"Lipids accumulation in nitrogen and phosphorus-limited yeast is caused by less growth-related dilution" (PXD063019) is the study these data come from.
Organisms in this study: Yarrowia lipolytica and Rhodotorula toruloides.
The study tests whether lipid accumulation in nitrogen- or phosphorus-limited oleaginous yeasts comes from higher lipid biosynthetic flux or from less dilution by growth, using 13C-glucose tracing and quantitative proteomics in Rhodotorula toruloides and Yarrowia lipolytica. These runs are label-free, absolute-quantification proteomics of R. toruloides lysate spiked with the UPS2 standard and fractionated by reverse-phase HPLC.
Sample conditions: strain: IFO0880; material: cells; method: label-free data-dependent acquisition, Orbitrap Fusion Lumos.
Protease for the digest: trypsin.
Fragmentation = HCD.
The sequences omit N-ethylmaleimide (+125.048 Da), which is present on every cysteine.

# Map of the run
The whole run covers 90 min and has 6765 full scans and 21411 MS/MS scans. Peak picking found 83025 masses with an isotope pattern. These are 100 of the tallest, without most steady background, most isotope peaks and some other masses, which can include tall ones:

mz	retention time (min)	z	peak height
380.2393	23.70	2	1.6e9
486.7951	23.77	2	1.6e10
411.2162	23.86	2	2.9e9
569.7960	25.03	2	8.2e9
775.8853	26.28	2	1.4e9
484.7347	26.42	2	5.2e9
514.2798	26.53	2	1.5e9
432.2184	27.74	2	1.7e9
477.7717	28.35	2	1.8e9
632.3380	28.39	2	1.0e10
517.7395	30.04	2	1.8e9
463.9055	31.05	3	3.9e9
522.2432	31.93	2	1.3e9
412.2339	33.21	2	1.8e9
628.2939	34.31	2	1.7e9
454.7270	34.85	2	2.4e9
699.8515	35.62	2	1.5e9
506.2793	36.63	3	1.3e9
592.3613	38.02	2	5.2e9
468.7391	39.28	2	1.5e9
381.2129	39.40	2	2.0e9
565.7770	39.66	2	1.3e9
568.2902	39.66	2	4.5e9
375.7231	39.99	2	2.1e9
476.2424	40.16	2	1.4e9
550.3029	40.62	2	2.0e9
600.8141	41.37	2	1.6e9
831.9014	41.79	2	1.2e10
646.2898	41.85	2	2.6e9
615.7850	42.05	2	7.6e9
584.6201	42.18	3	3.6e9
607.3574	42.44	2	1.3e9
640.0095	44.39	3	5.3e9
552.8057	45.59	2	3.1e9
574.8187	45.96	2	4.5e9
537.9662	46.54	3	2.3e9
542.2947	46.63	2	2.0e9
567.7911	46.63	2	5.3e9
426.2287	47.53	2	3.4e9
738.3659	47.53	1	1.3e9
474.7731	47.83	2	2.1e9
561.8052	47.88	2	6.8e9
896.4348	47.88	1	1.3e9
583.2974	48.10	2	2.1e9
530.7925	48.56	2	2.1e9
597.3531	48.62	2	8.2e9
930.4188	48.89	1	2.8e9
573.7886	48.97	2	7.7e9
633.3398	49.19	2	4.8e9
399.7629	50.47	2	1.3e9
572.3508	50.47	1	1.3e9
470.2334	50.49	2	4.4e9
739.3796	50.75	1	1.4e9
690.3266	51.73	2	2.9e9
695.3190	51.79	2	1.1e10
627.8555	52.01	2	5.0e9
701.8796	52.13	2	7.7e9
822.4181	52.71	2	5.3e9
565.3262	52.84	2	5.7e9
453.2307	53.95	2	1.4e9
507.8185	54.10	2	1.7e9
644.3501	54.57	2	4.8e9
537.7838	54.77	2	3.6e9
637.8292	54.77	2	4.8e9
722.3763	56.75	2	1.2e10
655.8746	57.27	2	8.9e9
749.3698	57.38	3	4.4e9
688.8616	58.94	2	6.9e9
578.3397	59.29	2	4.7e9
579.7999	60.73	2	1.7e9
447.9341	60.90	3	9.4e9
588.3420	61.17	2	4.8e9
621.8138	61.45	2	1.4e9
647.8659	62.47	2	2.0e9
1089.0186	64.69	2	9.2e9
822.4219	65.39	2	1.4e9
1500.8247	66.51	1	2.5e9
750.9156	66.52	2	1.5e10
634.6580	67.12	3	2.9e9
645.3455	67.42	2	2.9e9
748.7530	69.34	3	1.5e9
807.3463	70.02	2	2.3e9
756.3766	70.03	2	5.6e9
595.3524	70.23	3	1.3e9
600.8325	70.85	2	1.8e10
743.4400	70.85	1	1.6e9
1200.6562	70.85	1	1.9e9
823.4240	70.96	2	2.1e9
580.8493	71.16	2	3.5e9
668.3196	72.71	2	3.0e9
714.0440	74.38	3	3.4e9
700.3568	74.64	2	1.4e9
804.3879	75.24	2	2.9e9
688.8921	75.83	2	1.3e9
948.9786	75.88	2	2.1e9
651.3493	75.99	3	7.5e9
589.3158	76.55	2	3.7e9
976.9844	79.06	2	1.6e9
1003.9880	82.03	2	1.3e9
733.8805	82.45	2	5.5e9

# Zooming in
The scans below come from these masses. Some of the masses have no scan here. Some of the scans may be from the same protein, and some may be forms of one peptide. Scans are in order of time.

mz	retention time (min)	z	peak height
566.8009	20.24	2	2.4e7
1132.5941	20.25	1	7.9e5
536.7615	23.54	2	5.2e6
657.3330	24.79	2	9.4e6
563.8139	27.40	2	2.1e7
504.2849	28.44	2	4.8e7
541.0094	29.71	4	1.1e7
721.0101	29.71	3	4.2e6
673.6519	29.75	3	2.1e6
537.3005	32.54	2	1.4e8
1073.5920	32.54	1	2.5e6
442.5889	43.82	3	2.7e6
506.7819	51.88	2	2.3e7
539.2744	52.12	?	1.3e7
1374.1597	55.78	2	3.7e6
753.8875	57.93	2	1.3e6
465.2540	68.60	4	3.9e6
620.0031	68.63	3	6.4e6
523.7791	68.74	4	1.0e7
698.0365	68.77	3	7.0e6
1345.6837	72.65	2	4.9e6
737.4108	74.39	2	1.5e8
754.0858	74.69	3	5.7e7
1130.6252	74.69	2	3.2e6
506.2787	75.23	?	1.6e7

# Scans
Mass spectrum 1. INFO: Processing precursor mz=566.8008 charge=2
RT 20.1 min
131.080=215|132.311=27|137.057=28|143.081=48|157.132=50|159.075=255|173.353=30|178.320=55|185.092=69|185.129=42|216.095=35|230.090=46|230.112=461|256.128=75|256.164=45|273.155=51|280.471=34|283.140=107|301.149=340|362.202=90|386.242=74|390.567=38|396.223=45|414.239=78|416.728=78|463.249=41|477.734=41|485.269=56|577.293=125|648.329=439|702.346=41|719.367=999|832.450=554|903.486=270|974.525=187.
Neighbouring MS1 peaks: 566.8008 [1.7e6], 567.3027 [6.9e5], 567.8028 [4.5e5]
What each peak is: a2 131.080; AA internal 143.081; AL-CO internal 157.132; b2 159.075; AL internal 185.129; NT internal 216.095; b3 230.112; AAL internal 256.164; a4 273.155; b4-H2O 283.140; b4 301.149; y3 362.202; b5-H2O 396.223; b5 414.239; y8++ 416.728; y4 463.249; b6 485.269; y5 577.293; y6 648.329; y7-NH3 702.346; y7 719.367; y8 832.450; y9 903.486; y10 974.525
Leading candidate: SAAALAANTSQK
Posterior probability: 0.99
Competing matches: none in contention
Protein: Mitochondrial escape protein 2 (FGENESH: predicted gene_4.71, A0A0K3C9K6)

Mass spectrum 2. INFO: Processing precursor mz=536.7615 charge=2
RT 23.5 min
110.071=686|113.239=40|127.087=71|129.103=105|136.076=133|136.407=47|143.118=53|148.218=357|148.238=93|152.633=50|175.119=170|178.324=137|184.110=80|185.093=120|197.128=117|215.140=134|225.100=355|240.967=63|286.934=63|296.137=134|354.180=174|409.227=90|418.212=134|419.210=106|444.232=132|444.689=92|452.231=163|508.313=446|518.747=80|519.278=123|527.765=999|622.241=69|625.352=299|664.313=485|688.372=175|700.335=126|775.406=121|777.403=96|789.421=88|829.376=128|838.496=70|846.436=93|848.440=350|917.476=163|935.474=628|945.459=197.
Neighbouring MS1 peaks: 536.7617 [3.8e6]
What each peak is: imm(H) 110.071; imm(Y) 136.076; y1 175.119; b2 225.100; b3 296.137; b4 409.227; y3 452.231; precursor-H2O++ 527.765; y5 664.313; y6 777.403; y7 848.440; y8-H2O 917.476; y8 935.474
Leading candidate: HSAIPDNYR
Posterior probability: 0.99
Competing matches: none in contention
Protein: FGENESH: predicted gene_3.195 protein (FGENESH: predicted gene_3.195, A0A0K3CAJ1)

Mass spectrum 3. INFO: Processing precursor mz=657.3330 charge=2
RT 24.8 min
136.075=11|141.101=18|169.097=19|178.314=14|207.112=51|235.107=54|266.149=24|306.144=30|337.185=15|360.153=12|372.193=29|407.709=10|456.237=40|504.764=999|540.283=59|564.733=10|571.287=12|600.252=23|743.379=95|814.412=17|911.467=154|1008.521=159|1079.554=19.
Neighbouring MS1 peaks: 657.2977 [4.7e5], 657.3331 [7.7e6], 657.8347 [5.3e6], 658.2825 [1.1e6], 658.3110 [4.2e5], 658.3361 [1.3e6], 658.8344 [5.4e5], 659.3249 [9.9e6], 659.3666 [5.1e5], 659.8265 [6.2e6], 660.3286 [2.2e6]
What each peak is: imm(Y) 136.075; AP-CO internal 141.101; AP internal 169.097; a2 207.112; b2 235.107; APP internal 266.149; b3 306.144; APPA internal 337.185; y6++ 372.193; y7++ 407.709; y8++ 456.237; y9++ 504.764; y10++ 540.283; b6 571.287; y6 743.379; y7 814.412; y8 911.467; y9 1008.521; y10 1079.554
Leading candidate: AYAPPAPQQSQR
Posterior probability: 0.90
Competing matches: none in contention
Protein: Protein transport protein sec16 (FGENESH: predicted gene_6.397, A0A0K3CCZ0)

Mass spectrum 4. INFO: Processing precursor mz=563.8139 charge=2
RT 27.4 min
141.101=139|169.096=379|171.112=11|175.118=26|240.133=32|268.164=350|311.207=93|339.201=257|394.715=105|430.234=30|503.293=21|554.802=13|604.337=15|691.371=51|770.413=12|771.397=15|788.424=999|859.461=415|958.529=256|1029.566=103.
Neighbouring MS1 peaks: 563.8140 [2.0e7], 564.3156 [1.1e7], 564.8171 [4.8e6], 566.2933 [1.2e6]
What each peak is: a2 141.101; b2 169.096; AV internal 171.112; y1 175.118; b3 268.164; a4 311.207; b4 339.201; y8++ 394.715; y9++ 430.234; y5 503.293; precursor-H2O++ 554.802; y6 604.337; y7 691.371; y8-H2O 770.413; y8-NH3 771.397; y8 788.424; y9 859.461; y10 958.529; y11 1029.566
Leading candidate: PAVAPSTGTAVR
Posterior probability: 0.99
Competing matches: none in contention
Protein: Arginase (Rt10032_c06g2924, A0A511KEV7)

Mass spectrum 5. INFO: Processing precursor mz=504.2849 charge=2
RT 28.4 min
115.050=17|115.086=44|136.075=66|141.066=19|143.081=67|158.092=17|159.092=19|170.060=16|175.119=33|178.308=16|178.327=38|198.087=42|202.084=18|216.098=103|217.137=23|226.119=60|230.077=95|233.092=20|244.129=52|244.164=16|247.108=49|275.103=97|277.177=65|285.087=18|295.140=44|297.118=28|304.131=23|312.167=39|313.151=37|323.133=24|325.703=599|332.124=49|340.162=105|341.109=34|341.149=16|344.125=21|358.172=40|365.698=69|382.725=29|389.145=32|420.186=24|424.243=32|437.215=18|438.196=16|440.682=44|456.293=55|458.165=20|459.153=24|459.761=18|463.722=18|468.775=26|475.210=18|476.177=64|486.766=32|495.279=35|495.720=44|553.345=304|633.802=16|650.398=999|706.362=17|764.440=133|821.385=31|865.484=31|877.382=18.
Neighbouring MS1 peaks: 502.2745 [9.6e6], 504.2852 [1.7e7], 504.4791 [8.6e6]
What each peak is: a2 115.086; b2 143.081; y1-NH3 158.092; y1 175.119; TN-H2O internal 198.087; TN internal 216.098; b3-H2O 226.119; b3 244.129; y5++ 277.177; TNP-H2O internal 295.140; TNP internal 313.151; y6++ 325.703; b4-H2O 340.162; b4-NH3 341.149; b4 358.172; y7++ 382.725; y8-H2O++ 424.243; b5-H2O 437.215; b5-NH3 438.196; y4 456.293; y9-H2O++ 459.761; precursor-H2O++ 495.279; y5 553.345; y6 650.398; y7 764.440; y8 865.484
Leading candidate: AATNPPPLAR
Posterior probability: 0.98
Competing matches: none in contention
Protein: Protein transport protein sec16 (FGENESH: predicted gene_6.397, A0A0K3CCZ0)

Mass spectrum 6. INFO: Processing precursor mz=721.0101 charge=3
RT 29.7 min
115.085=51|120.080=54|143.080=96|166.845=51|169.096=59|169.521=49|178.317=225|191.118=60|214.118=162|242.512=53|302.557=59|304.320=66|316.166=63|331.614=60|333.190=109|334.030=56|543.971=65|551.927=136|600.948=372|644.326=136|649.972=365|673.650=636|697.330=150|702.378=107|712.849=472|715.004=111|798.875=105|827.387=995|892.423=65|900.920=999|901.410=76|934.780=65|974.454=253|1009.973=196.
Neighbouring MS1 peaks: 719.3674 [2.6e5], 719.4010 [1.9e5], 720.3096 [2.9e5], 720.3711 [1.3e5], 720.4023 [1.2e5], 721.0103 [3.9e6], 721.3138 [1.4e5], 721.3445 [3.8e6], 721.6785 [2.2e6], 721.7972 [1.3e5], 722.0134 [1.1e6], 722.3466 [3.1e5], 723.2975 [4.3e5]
What each peak is: a2 115.085; imm(F) 120.080; b2 143.080; PA internal 169.096; b3 214.118; y12++ 644.326; y18+++ 649.972; y19+++ 673.650; y20+++ 697.330; y13++ 712.849; precursor-H2O+++ 715.004; y15++ 798.875; y16++ 827.387; y17++ 900.920; y18++ 974.454; y19++ 1009.973
Leading candidate: AAAFFGGDHSSNRPQSTSPAR
Posterior probability: 0.90
Competing matches: none in contention
Protein: Secretory pathway protein Sec39-domain containing protein (AAT19DRAFT_12344, A0A2T0AG03)

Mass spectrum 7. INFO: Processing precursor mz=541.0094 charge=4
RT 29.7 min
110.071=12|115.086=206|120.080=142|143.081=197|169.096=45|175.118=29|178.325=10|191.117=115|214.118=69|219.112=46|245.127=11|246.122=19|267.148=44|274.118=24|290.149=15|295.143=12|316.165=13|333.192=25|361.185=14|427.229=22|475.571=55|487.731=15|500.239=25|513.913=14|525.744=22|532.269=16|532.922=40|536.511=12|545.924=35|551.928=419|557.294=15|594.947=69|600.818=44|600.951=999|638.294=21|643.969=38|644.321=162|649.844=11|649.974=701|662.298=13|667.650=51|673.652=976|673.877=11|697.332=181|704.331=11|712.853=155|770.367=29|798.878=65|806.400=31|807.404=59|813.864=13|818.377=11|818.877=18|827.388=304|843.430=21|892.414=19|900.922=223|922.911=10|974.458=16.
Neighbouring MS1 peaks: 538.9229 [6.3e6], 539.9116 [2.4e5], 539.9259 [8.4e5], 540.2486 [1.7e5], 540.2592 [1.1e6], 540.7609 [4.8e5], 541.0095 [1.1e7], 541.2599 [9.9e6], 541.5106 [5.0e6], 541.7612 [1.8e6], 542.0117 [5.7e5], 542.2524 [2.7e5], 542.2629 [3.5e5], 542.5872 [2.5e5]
The same neutral mass as scan 6, at another charge and at about the same time. The peaks in common include that scan's y13++, y15++, y16++, y17++, y18++, y18+++, y19+++ and y20+++.
What each peak is: imm(H) 110.071; a2 115.086; imm(F) 120.080; b2 143.081; PA internal 169.096; y1 175.118; AF-CO internal 191.117; b3 214.118; AF internal 219.112; FF-CO internal 267.148; AAF internal 290.149; FF internal 295.143; a4 333.192; b4 361.185; y13+++ 475.571; y18++++ 487.731; y14+++ 513.913; y15+++ 532.922; precursor-H2O++++ 536.511; y16+++ 551.928; y10++ 557.294; y17+++ 600.951; y12++ 644.321; y18+++ 649.974; y19+++ 673.652; y20+++ 697.332; y13++ 712.853; y14++ 770.367; y15++ 798.878; y16-H2O++ 818.377; y16-NH3++ 818.877; y16++ 827.388; y8 843.430; y17-NH3++ 892.414; y17++ 900.922; y18++ 974.458
Leading candidate: AAAFFGGDHSSNRPQSTSPAR
Posterior probability: 0.99
Competing matches: none in contention
Protein: Secretory pathway protein Sec39-domain containing protein (AAT19DRAFT_12344, A0A2T0AG03)

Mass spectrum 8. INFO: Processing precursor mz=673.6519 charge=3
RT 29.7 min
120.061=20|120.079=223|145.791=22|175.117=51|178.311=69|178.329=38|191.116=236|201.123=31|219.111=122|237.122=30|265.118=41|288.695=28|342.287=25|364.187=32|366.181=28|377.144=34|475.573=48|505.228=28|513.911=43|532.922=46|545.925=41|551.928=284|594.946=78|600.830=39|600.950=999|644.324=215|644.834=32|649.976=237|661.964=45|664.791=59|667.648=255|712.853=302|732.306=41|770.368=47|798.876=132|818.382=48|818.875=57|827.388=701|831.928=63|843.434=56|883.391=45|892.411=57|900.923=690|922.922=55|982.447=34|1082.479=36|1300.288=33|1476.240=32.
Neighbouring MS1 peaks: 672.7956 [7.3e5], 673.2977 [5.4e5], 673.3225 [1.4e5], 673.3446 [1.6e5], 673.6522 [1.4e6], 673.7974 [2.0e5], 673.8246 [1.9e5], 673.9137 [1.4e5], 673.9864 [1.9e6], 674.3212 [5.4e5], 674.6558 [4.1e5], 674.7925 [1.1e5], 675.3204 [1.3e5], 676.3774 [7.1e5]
Compared with scan 6, this peptide measures about 142.07 Da lighter. Shared peaks include scan 6's y12++, y13++, y15++, y16++, y17++ and y18+++.
What each peak is: imm(F) 120.079; y1 175.117; a2 191.116; b2 219.111; b3 366.181; FGGD internal 377.144; y16+++ 551.928; y17+++ 600.950; y12++ 644.324; y18+++ 649.976; precursor-H2O+++ 667.648; y13++ 712.853; b7 732.306; y14++ 770.368; y15++ 798.876; y16-H2O++ 818.382; y16-NH3++ 818.875; y16++ 827.388; y8 843.434; y17-NH3++ 892.411; y17++ 900.923; b18++ 922.922
Leading candidate: AFFGGDHSSNRPQSTSPAR
Posterior probability: 0.90
Competing matches: none in contention
Protein: Secretory pathway protein Sec39-domain containing protein (AAT19DRAFT_12344, A0A2T0AG03)

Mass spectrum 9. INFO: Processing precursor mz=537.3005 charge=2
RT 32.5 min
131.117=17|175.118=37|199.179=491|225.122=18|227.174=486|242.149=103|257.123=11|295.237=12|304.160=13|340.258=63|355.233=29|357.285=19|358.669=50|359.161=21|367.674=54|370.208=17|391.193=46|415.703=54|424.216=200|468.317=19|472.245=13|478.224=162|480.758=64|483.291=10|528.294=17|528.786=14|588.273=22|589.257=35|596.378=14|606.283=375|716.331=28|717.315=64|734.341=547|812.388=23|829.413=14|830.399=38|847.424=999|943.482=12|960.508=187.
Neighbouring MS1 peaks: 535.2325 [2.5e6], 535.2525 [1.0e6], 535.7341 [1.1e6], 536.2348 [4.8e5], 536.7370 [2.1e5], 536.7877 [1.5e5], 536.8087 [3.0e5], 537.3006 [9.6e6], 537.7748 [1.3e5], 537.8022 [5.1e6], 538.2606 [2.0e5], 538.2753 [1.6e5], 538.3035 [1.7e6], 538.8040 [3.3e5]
What each peak is: y1 175.118; a2 199.179; b2 227.174; LQ internal 242.149; QQ internal 257.123; y2 304.160; b3 340.258; LLQ internal 355.233; y6-H2O++ 358.669; y6-NH3++ 359.161; y6++ 367.674; LQQ internal 370.208; y3 391.193; y7-NH3++ 415.703; y7++ 424.216; b4 468.317; y8-NH3++ 472.245; y4 478.224; y8++ 480.758; LLQQ internal 483.291; precursor-H2O++ 528.294; precursor-NH3++ 528.786; y5-H2O 588.273; y5-NH3 589.257; b5 596.378; y5 606.283; y6-H2O 716.331; y6-NH3 717.315; y6 734.341; y7-H2O 829.413; y7-NH3 830.399; y7 847.424; y8-NH3 943.482; y8 960.508
Leading candidate: ILLQQSSER
Posterior probability: 0.99
Competing matches: none in contention
Protein: Phosphatidylethanolamine N-methyltransferase (FGENESH: predicted gene_13.185, A0A0K3CLF7)

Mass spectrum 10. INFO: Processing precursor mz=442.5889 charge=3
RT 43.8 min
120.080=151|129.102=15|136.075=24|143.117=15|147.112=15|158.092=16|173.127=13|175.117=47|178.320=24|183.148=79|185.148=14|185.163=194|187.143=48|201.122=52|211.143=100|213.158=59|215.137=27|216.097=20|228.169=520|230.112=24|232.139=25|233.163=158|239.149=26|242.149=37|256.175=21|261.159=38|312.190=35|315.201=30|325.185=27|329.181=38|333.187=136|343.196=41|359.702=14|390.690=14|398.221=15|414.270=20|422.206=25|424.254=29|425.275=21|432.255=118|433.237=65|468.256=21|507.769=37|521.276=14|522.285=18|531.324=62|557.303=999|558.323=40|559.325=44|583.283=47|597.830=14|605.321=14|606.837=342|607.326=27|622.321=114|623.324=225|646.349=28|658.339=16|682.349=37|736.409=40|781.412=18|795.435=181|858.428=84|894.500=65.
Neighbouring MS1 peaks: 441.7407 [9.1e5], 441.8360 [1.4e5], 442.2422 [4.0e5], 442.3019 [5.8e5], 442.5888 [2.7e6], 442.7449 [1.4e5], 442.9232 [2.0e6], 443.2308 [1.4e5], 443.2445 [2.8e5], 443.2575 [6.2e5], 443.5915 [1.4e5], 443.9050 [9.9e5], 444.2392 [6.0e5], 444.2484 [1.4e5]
What each peak is: y1-NH3 158.092; VT-CO internal 173.127; y1 175.117; a2 185.163; VT internal 201.122; b2 213.158; y2 232.139; VR internal 256.175; y3 333.187; b7++ 398.221; y4 432.255; VRPD internal 468.256; y9++ 507.769; y5 531.324; y10++ 557.303; y11-H2O++ 597.830; y11++ 606.837; y6 646.349; b7 795.435; y8 858.428; b8 894.500
Leading candidate: LVVRPDDVVTGR
Posterior probability: 0.99
Competing matches: none in contention
Protein: GPI inositol-deacylase (FGENESH: predicted gene_5.265, A0A0K3CAU9)

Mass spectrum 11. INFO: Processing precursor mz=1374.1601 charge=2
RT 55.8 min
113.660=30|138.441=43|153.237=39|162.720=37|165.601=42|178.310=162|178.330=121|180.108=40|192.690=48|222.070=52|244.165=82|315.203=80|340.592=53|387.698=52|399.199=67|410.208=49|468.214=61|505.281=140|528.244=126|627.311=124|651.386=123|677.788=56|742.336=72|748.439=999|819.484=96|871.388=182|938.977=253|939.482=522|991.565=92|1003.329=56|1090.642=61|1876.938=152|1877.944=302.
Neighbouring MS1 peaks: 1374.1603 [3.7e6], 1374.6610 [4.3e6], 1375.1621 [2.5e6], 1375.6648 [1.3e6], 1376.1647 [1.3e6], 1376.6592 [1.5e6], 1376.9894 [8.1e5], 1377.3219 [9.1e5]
What each peak is: y2 244.165; y3 315.203; b4 399.199; PPPAAA internal 505.281; b5 528.244; b6 627.311; y7 651.386; b7 742.336; y8 748.439; y9 819.484; b8 871.388; y19++ 938.977; y19++ isotope 939.482; y11 991.565; y12 1090.642; y19 1876.938; y19 isotope 1877.944
Leading candidate: AAQQEVDEPPEFDNSVATAPPPAAAPK
Posterior probability: 0.90
Competing matches: none in contention
Protein: Protein transport protein sec16 (FGENESH: predicted gene_6.397, A0A0K3CCZ0)

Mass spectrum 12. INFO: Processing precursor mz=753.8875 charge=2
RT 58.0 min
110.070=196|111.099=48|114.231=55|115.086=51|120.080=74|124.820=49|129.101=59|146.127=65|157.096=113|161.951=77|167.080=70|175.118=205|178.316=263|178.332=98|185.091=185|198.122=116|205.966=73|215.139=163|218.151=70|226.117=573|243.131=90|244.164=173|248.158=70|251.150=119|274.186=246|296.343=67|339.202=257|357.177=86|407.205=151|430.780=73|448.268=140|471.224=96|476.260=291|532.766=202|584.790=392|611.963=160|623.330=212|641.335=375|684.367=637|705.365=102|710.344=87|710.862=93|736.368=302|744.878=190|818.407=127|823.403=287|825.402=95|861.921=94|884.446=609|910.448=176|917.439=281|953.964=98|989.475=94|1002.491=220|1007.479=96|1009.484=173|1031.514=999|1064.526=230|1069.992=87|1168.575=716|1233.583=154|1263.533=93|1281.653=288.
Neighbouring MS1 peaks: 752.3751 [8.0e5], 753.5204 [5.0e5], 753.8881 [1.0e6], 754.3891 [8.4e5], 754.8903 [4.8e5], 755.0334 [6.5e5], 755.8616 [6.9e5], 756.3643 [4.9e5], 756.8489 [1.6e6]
What each peak is: imm(H) 110.070; imm(F) 120.080; PS-CO internal 157.096; PS-H2O internal 167.080; y1 175.118; PS internal 185.091; a2 198.122; b2 226.117; LH internal 251.150; y2 274.186; b3 339.202; a4 448.268; b4 476.260; y10++ 584.790; b5 623.330; y11++ 641.335; y6 684.367; y12++ 705.365; precursor-H2O++ 744.878; b7 823.403; y8 884.446; b9-H2O 989.475; b9 1007.479; y9 1031.514; y10 1168.575; b11 1233.583; y11 1281.653
Leading candidate: PQLHFEAPSPEVR
Posterior probability: 0.99
Competing matches: none in contention
Protein: Protein transport protein sec16 (FGENESH: predicted gene_6.397, A0A0K3CCZ0)

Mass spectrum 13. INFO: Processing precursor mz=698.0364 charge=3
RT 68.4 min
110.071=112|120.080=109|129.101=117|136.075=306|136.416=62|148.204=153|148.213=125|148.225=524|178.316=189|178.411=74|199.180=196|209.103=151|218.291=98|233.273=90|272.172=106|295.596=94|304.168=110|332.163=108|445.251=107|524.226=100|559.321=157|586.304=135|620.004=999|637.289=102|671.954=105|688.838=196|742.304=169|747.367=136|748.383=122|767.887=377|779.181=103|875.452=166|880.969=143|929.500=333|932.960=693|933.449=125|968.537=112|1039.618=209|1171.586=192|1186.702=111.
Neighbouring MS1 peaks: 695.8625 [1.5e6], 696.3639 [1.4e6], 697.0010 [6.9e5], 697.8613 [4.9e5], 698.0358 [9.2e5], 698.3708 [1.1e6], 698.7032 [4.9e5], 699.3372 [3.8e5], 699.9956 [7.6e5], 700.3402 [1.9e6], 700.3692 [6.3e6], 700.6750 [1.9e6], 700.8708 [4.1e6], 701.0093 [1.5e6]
What each peak is: imm(H) 110.071; imm(F) 120.080; imm(Y) 136.075; y2 272.172; a3 304.168; b3 332.163; b4 445.251; y16+++ 620.004; y13++ 767.887; y15++ 880.969; y16++ 929.500
Leading candidate: AYPLLHPPSLPSFEDRPR
Posterior probability: 0.90
Competing matches: none in contention
Protein: a variant or close relative of FY-rich domain containing protein (Rt10032_c05g2489, A0A511KDU3)

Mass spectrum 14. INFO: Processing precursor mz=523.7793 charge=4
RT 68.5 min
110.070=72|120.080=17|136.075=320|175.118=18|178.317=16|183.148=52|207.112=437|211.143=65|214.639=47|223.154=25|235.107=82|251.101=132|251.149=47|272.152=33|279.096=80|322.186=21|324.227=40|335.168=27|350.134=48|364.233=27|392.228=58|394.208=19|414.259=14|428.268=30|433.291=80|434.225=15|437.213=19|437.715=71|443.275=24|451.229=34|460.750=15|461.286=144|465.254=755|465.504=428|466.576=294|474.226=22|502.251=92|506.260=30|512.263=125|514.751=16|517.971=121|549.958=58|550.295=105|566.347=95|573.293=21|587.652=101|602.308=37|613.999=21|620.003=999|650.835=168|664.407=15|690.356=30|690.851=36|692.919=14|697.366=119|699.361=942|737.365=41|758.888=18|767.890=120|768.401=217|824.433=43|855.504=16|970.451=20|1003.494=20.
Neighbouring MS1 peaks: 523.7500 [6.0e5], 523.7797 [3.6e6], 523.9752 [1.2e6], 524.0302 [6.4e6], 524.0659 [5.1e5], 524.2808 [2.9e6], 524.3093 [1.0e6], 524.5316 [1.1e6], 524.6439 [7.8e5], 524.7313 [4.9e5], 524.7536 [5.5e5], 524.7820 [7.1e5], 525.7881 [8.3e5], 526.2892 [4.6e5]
What each peak is: imm(H) 110.070; imm(F) 120.080; imm(Y) 136.075; y1 175.118; PL-CO internal 183.148; a2 207.112; PL internal 211.143; y3++ 214.639; LH-CO internal 223.154; b2 235.107; LH internal 251.149; y4++ 272.152; PLL internal 324.227; y8+++ 335.168; LLH internal 364.233; y3 428.268; y11+++ 434.225; PLLH internal 461.286; y16++++ 465.254; y16++++ isotope 465.504; y12+++ 466.576; y8++ 502.251; y13+++ 512.263; y14+++ 549.958; y14+++ isotope 550.295; y15+++ 587.652; y10++ 602.308; y16+++ 620.003; y11++ 650.835; y12-H2O++ 690.356; y12-NH3++ 690.851; y12++ 699.361; y13-H2O++ 758.888; y13++ 767.890; y14++ 824.433; y8 1003.494
Leading candidate: AYPLLHPPSLPSFEDRPR
Posterior probability: 0.99
Competing matches: none in contention
Protein: a variant or close relative of FY-rich domain containing protein (Rt10032_c05g2489, A0A511KDU3)

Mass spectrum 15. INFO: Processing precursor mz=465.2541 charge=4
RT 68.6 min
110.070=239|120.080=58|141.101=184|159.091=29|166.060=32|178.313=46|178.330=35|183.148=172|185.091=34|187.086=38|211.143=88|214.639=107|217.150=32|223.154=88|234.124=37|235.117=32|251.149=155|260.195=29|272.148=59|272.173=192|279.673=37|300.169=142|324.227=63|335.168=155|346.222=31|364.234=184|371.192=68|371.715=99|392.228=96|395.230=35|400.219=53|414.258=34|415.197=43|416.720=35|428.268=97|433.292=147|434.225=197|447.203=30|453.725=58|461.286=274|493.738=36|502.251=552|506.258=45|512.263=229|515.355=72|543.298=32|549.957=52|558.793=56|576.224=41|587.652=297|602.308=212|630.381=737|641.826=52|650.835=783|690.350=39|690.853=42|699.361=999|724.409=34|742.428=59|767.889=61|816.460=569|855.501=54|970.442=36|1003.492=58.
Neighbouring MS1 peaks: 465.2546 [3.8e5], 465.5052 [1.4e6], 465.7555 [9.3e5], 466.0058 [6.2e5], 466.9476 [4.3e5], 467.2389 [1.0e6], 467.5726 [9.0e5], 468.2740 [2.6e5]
Compared with scan 14, this peptide measures about 234.10 Da lighter. The peaks in common include that scan's y10++, y11++, y11+++, y12++, y13++, y13+++, y14+++ and y15+++.
What each peak is: imm(H) 110.070; imm(F) 120.080; a2 183.148; PS internal 185.091; b2 211.143; y3++ 214.639; LH-CO internal 223.154; HP internal 235.117; LH internal 251.149; y2 272.173; b5++ 279.673; b3 324.227; y8+++ 335.168; LLH internal 364.234; b7++ 371.715; PPSL internal 395.230; y3 428.268; a4 433.292; y11+++ 434.225; y7++ 453.725; b4 461.286; y8-NH3++ 493.738; y8++ 502.251; y13+++ 512.263; y4 543.298; y14+++ 549.957; y9++ 558.793; PSFED internal 576.224; y15+++ 587.652; y10++ 602.308; y11-H2O++ 641.826; y11++ 650.835; y12-H2O++ 690.350; y12-NH3++ 690.853; y12++ 699.361; b7-H2O 724.409; b7 742.428; y13++ 767.889; b8 855.501; y8 1003.492
Leading candidate: PLLHPPSLPSFEDRPR
Posterior probability: 0.99
Competing matches: none in contention
Protein: a variant or close relative of FY-rich domain containing protein (Rt10032_c05g2489, A0A511KDU3)

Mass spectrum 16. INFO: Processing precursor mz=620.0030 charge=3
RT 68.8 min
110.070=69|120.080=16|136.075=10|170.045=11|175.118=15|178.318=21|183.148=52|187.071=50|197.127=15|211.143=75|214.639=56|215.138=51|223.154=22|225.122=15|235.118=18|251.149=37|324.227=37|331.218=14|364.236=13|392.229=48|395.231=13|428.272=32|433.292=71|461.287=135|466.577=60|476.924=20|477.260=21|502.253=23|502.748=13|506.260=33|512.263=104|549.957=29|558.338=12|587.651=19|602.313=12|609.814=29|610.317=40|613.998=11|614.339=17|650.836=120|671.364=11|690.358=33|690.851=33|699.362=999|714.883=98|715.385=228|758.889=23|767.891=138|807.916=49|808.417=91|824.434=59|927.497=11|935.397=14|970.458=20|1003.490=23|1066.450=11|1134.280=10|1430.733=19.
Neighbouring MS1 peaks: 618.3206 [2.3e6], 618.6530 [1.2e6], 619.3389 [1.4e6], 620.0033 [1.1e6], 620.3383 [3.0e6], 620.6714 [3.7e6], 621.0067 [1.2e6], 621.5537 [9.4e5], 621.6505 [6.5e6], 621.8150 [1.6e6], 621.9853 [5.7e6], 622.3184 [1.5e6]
Same neutral mass as scan 15, at another charge and at about the same time. The peaks in common include that scan's y8++, y10++, y11++, y12++, y13++, y13+++, y14+++ and y15+++.
What each peak is: imm(H) 110.070; imm(F) 120.080; y1 175.118; a2 183.148; b2 211.143; y3++ 214.639; LH-CO internal 223.154; HP internal 235.118; LH internal 251.149; b3 324.227; LLH internal 364.236; PPSL internal 395.231; y3 428.272; a4 433.292; b4 461.287; y8++ 502.253; y13+++ 512.263; y14+++ 549.957; b5 558.338; y15+++ 587.651; y10++ 602.313; precursor-H2O+++ 613.998; y11++ 650.836; y12-H2O++ 690.358; y12-NH3++ 690.851; y12++ 699.362; y13-H2O++ 758.889; y13++ 767.891; y14++ 824.434; y8 1003.490; b13 1430.733
Leading candidate: PLLHPPSLPSFEDRPR
Posterior probability: 0.99
Competing matches: none in contention
Protein: a variant or close relative of FY-rich domain containing protein (Rt10032_c05g2489, A0A511KDU3)

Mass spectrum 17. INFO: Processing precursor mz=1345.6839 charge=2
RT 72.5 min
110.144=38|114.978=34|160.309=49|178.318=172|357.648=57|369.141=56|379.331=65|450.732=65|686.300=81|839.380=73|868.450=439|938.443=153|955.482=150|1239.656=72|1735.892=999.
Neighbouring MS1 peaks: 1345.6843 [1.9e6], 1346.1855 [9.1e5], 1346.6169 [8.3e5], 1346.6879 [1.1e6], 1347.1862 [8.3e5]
What each peak is: b6 686.300; b8-NH3 839.380; y19++ 868.450; b9-NH3 938.443; b9 955.482; y13 1239.656; y19 1735.892
Leading candidate: LEDDNVGLVPPGGSTPVSALSTASGPPR
Posterior probability: 0.60
Competing matches: none in contention
Protein: BY PROTMAP: gi|472586608|gb|EMS24127.1| C6 transcription factor [Rhodosporidium toruloides NP11] gi|647398017|emb|CDR41567.1| RHTO0S06e03004g1_1 [Rhodosporidium toruloides] (FGENESH: predicted gene_3.306, A0A0K3C8E8), if the peptide is right

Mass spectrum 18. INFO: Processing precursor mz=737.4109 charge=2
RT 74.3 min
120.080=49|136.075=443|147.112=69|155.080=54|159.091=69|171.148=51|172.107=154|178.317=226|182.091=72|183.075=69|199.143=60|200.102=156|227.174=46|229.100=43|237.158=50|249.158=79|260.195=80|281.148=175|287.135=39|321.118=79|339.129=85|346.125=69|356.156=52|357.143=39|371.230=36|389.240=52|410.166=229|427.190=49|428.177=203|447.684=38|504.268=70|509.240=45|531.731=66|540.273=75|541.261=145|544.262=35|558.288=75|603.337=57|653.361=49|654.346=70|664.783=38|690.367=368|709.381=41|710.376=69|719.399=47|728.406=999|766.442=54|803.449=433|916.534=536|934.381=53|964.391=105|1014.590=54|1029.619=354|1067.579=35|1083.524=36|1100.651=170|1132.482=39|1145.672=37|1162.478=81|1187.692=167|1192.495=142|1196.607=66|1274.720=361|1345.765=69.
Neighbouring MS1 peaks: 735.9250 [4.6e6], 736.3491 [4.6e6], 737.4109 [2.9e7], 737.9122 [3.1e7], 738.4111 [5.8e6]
What each peak is: y1 147.112; a2 172.107; b2-H2O 182.091; b2-NH3 183.075; b2 200.102; LL internal 227.174; y2 260.195; b3 287.135; b4-H2O 356.156; b4-NH3 357.143; y3-H2O 371.230; y3 389.240; b5-H2O 427.190; b5-NH3 428.177; y4 504.268; b6-H2O 540.273; b6-NH3 541.261; b6 558.288; y5 603.337; b7-H2O 653.361; b7-NH3 654.346; y6 690.367; precursor-H2O++ 728.406; b8-H2O 766.442; y7 803.449; y8 916.534; y9 1029.619; b11-H2O 1067.579; y10 1100.651; y11 1187.692; b12-H2O 1196.607; y12 1274.720; y13 1345.765
Leading candidate: QASSALLLSVDELK
Posterior probability: 0.99
Competing matches: none in contention
Protein: Uncharacterized protein (FGENESH: predicted gene_15.223, A0A0K3CUW2)

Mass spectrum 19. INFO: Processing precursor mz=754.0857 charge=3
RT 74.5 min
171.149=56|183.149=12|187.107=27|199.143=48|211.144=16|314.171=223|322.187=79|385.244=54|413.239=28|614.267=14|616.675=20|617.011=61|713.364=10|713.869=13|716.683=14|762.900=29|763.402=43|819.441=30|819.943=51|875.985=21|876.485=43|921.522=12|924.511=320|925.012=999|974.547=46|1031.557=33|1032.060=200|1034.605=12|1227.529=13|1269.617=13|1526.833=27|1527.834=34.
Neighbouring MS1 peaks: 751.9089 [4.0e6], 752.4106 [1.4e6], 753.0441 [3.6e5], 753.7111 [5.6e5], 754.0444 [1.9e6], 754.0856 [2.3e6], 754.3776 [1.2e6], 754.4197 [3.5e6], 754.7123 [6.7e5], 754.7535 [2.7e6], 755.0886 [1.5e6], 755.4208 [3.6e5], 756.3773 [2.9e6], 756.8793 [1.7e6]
What each peak is: a2 171.149; b2 199.143; b3 314.171; y2 322.187; a4 385.244; b4 413.239; y13++ 713.364; y13++ isotope 713.869; y14++ 762.900; y14++ isotope 763.402; y15++ 819.441; y15++ isotope 819.943; y16++ 875.985; y16++ isotope 876.485; y17++ 924.511; y19++ 1031.557; y12 1269.617
Leading candidate: VVDVPLIVRPPSPAANTPDFR
Posterior probability: 0.90
Competing matches: none in contention
Protein: BY PROTMAP: gi|472584037|gb|EMS21653.1| L-arabinokinase [Rhodosporidium toruloides NP11] gi|647400321|emb|CDR45695.1| RHTO0S11e03422g1_1 [Rhodosporidium toruloides] (FGENESH: predicted gene_3.128, A0A0K3CF54)

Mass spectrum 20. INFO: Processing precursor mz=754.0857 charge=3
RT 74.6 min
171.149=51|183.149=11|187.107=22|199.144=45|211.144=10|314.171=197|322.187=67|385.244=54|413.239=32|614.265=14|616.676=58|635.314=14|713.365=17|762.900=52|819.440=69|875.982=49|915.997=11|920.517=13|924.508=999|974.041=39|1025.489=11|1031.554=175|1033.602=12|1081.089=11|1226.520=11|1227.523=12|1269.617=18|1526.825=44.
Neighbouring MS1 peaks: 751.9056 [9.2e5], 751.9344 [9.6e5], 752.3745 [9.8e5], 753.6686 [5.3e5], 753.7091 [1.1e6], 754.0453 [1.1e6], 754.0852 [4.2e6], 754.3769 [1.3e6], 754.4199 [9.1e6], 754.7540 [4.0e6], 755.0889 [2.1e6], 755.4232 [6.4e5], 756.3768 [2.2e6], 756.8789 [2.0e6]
Same precursor as scan 19 and at about the same time. Recurring here: scan 19's y2, y12, y13++, y14++, y15++, y16++, y17++ and y19++.
What each peak is: a2 171.149; PL-CO internal 183.149; b2 199.144; PL internal 211.144; b3 314.171; y2 322.187; a4 385.244; b4 413.239; y5 635.314; y13++ 713.365; y14++ 762.900; y15++ 819.440; y16++ 875.982; y17-NH3++ 915.997; y17++ 924.508; y18++ 974.041; y19++ 1031.554; y20++ 1081.089; y12 1269.617
Leading candidate: VVDVPLIVRPPSPAANTPDFR
Posterior probability: 0.99
Competing matches: none in contention
Protein: BY PROTMAP: gi|472584037|gb|EMS21653.1| L-arabinokinase [Rhodosporidium toruloides NP11] gi|647400321|emb|CDR45695.1| RHTO0S11e03422g1_1 [Rhodosporidium toruloides] (FGENESH: predicted gene_3.128, A0A0K3CF54)

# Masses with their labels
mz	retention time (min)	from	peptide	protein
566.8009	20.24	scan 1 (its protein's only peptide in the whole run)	SAAALAANTSQK	Mitochondrial escape protein 2 (A0A0K3C9K6) (rests on one peptide)
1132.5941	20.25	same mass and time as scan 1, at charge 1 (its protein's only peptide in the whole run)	SAAALAANTSQK	Mitochondrial escape protein 2 (A0A0K3C9K6) (rests on one peptide)
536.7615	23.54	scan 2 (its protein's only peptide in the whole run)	HSAIPDNYR	FGENESH: predicted gene_3.195 protein (A0A0K3CAJ1) (rests on one peptide)
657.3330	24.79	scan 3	AYAPPAPQQSQR	Protein transport protein sec16 (A0A0K3CCZ0)
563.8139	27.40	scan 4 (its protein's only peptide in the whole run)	PAVAPSTGTAVR	Arginase (A0A511KEV7) (rests on one peptide)
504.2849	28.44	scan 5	AATNPPPLAR	Protein transport protein sec16 (A0A0K3CCZ0)
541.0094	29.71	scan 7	AAAFFGGDHSSNRPQSTSPAR	Secretory pathway protein Sec39-domain containing protein (A0A2T0AG03)
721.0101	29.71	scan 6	AAAFFGGDHSSNRPQSTSPAR	Secretory pathway protein Sec39-domain containing protein (A0A2T0AG03)
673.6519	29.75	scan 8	AFFGGDHSSNRPQSTSPAR	Secretory pathway protein Sec39-domain containing protein (A0A2T0AG03)
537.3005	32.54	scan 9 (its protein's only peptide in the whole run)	ILLQQSSER	Phosphatidylethanolamine N-methyltransferase (A0A0K3CLF7) (rests on one peptide)
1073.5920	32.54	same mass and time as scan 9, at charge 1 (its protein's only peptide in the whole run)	ILLQQSSER	Phosphatidylethanolamine N-methyltransferase (A0A0K3CLF7) (rests on one peptide)
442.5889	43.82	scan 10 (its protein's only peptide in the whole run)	LVVRPDDVVTGR	GPI inositol-deacylase (A0A0K3CAU9) (rests on one peptide)
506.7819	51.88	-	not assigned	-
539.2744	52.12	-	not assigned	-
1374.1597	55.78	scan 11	AAQQEVDEPPEFDNSVATAPPPAAAPK	Protein transport protein sec16 (A0A0K3CCZ0)
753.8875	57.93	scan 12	PQLHFEAPSPEVR	Protein transport protein sec16 (A0A0K3CCZ0)
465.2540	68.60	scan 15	PLLHPPSLPSFEDRPR	a variant or close relative of FY-rich domain containing protein (A0A511KDU3)
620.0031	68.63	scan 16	PLLHPPSLPSFEDRPR	a variant or close relative of FY-rich domain containing protein (A0A511KDU3)
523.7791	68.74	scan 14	AYPLLHPPSLPSFEDRPR	a variant or close relative of FY-rich domain containing protein (A0A511KDU3)
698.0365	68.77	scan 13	AYPLLHPPSLPSFEDRPR	a variant or close relative of FY-rich domain containing protein (A0A511KDU3)
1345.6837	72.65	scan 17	LEDDNVGLVPPGGSTPVSALSTASGPPR (uncertain)	BY PROTMAP: gi|472586608|gb|EMS24127.1| C6 transcription factor [Rhodosporidium toruloides NP11] gi|647398017|emb|CDR41567.1| RHTO0S06e03004g1_1 [Rhodosporidium toruloides] (A0A0K3C8E8), if the peptide is right
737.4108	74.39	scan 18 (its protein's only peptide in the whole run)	QASSALLLSVDELK	Uncharacterized protein (A0A0K3CUW2) (rests on one peptide)
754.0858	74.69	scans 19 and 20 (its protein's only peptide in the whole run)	VVDVPLIVRPPSPAANTPDFR	BY PROTMAP: gi|472584037|gb|EMS21653.1| L-arabinokinase [Rhodosporidium toruloides NP11] gi|647400321|emb|CDR45695.1| RHTO0S11e03422g1_1 [Rhodosporidium toruloides] (A0A0K3CF54) (rests on one peptide)
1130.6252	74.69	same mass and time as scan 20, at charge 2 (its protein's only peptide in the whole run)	VVDVPLIVRPPSPAANTPDFR	BY PROTMAP: gi|472584037|gb|EMS21653.1| L-arabinokinase [Rhodosporidium toruloides NP11] gi|647400321|emb|CDR45695.1| RHTO0S11e03422g1_1 [Rhodosporidium toruloides] (A0A0K3CF54) (rests on one peptide)
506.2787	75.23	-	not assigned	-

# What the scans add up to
- Scans 3, 5, 11 and 12: 4 peptides of Protein transport protein sec16 (FGENESH: predicted gene_6.397, A0A0K3CCZ0). These scans cover residues 722-748, 1034-1046, 1240-1251 and 2197-2206 of its 2264 residues.
- Scans 6, 7 and 8: 2 peptides of Secretory pathway protein Sec39-domain containing protein (AAT19DRAFT_12344, A0A2T0AG03). These scans cover residues 1038-1058 of its 1243 residues.
- Scans 13, 14, 15 and 16: 2 peptides of FY-rich domain containing protein (Rt10032_c05g2489, A0A511KDU3) or of its close relatives.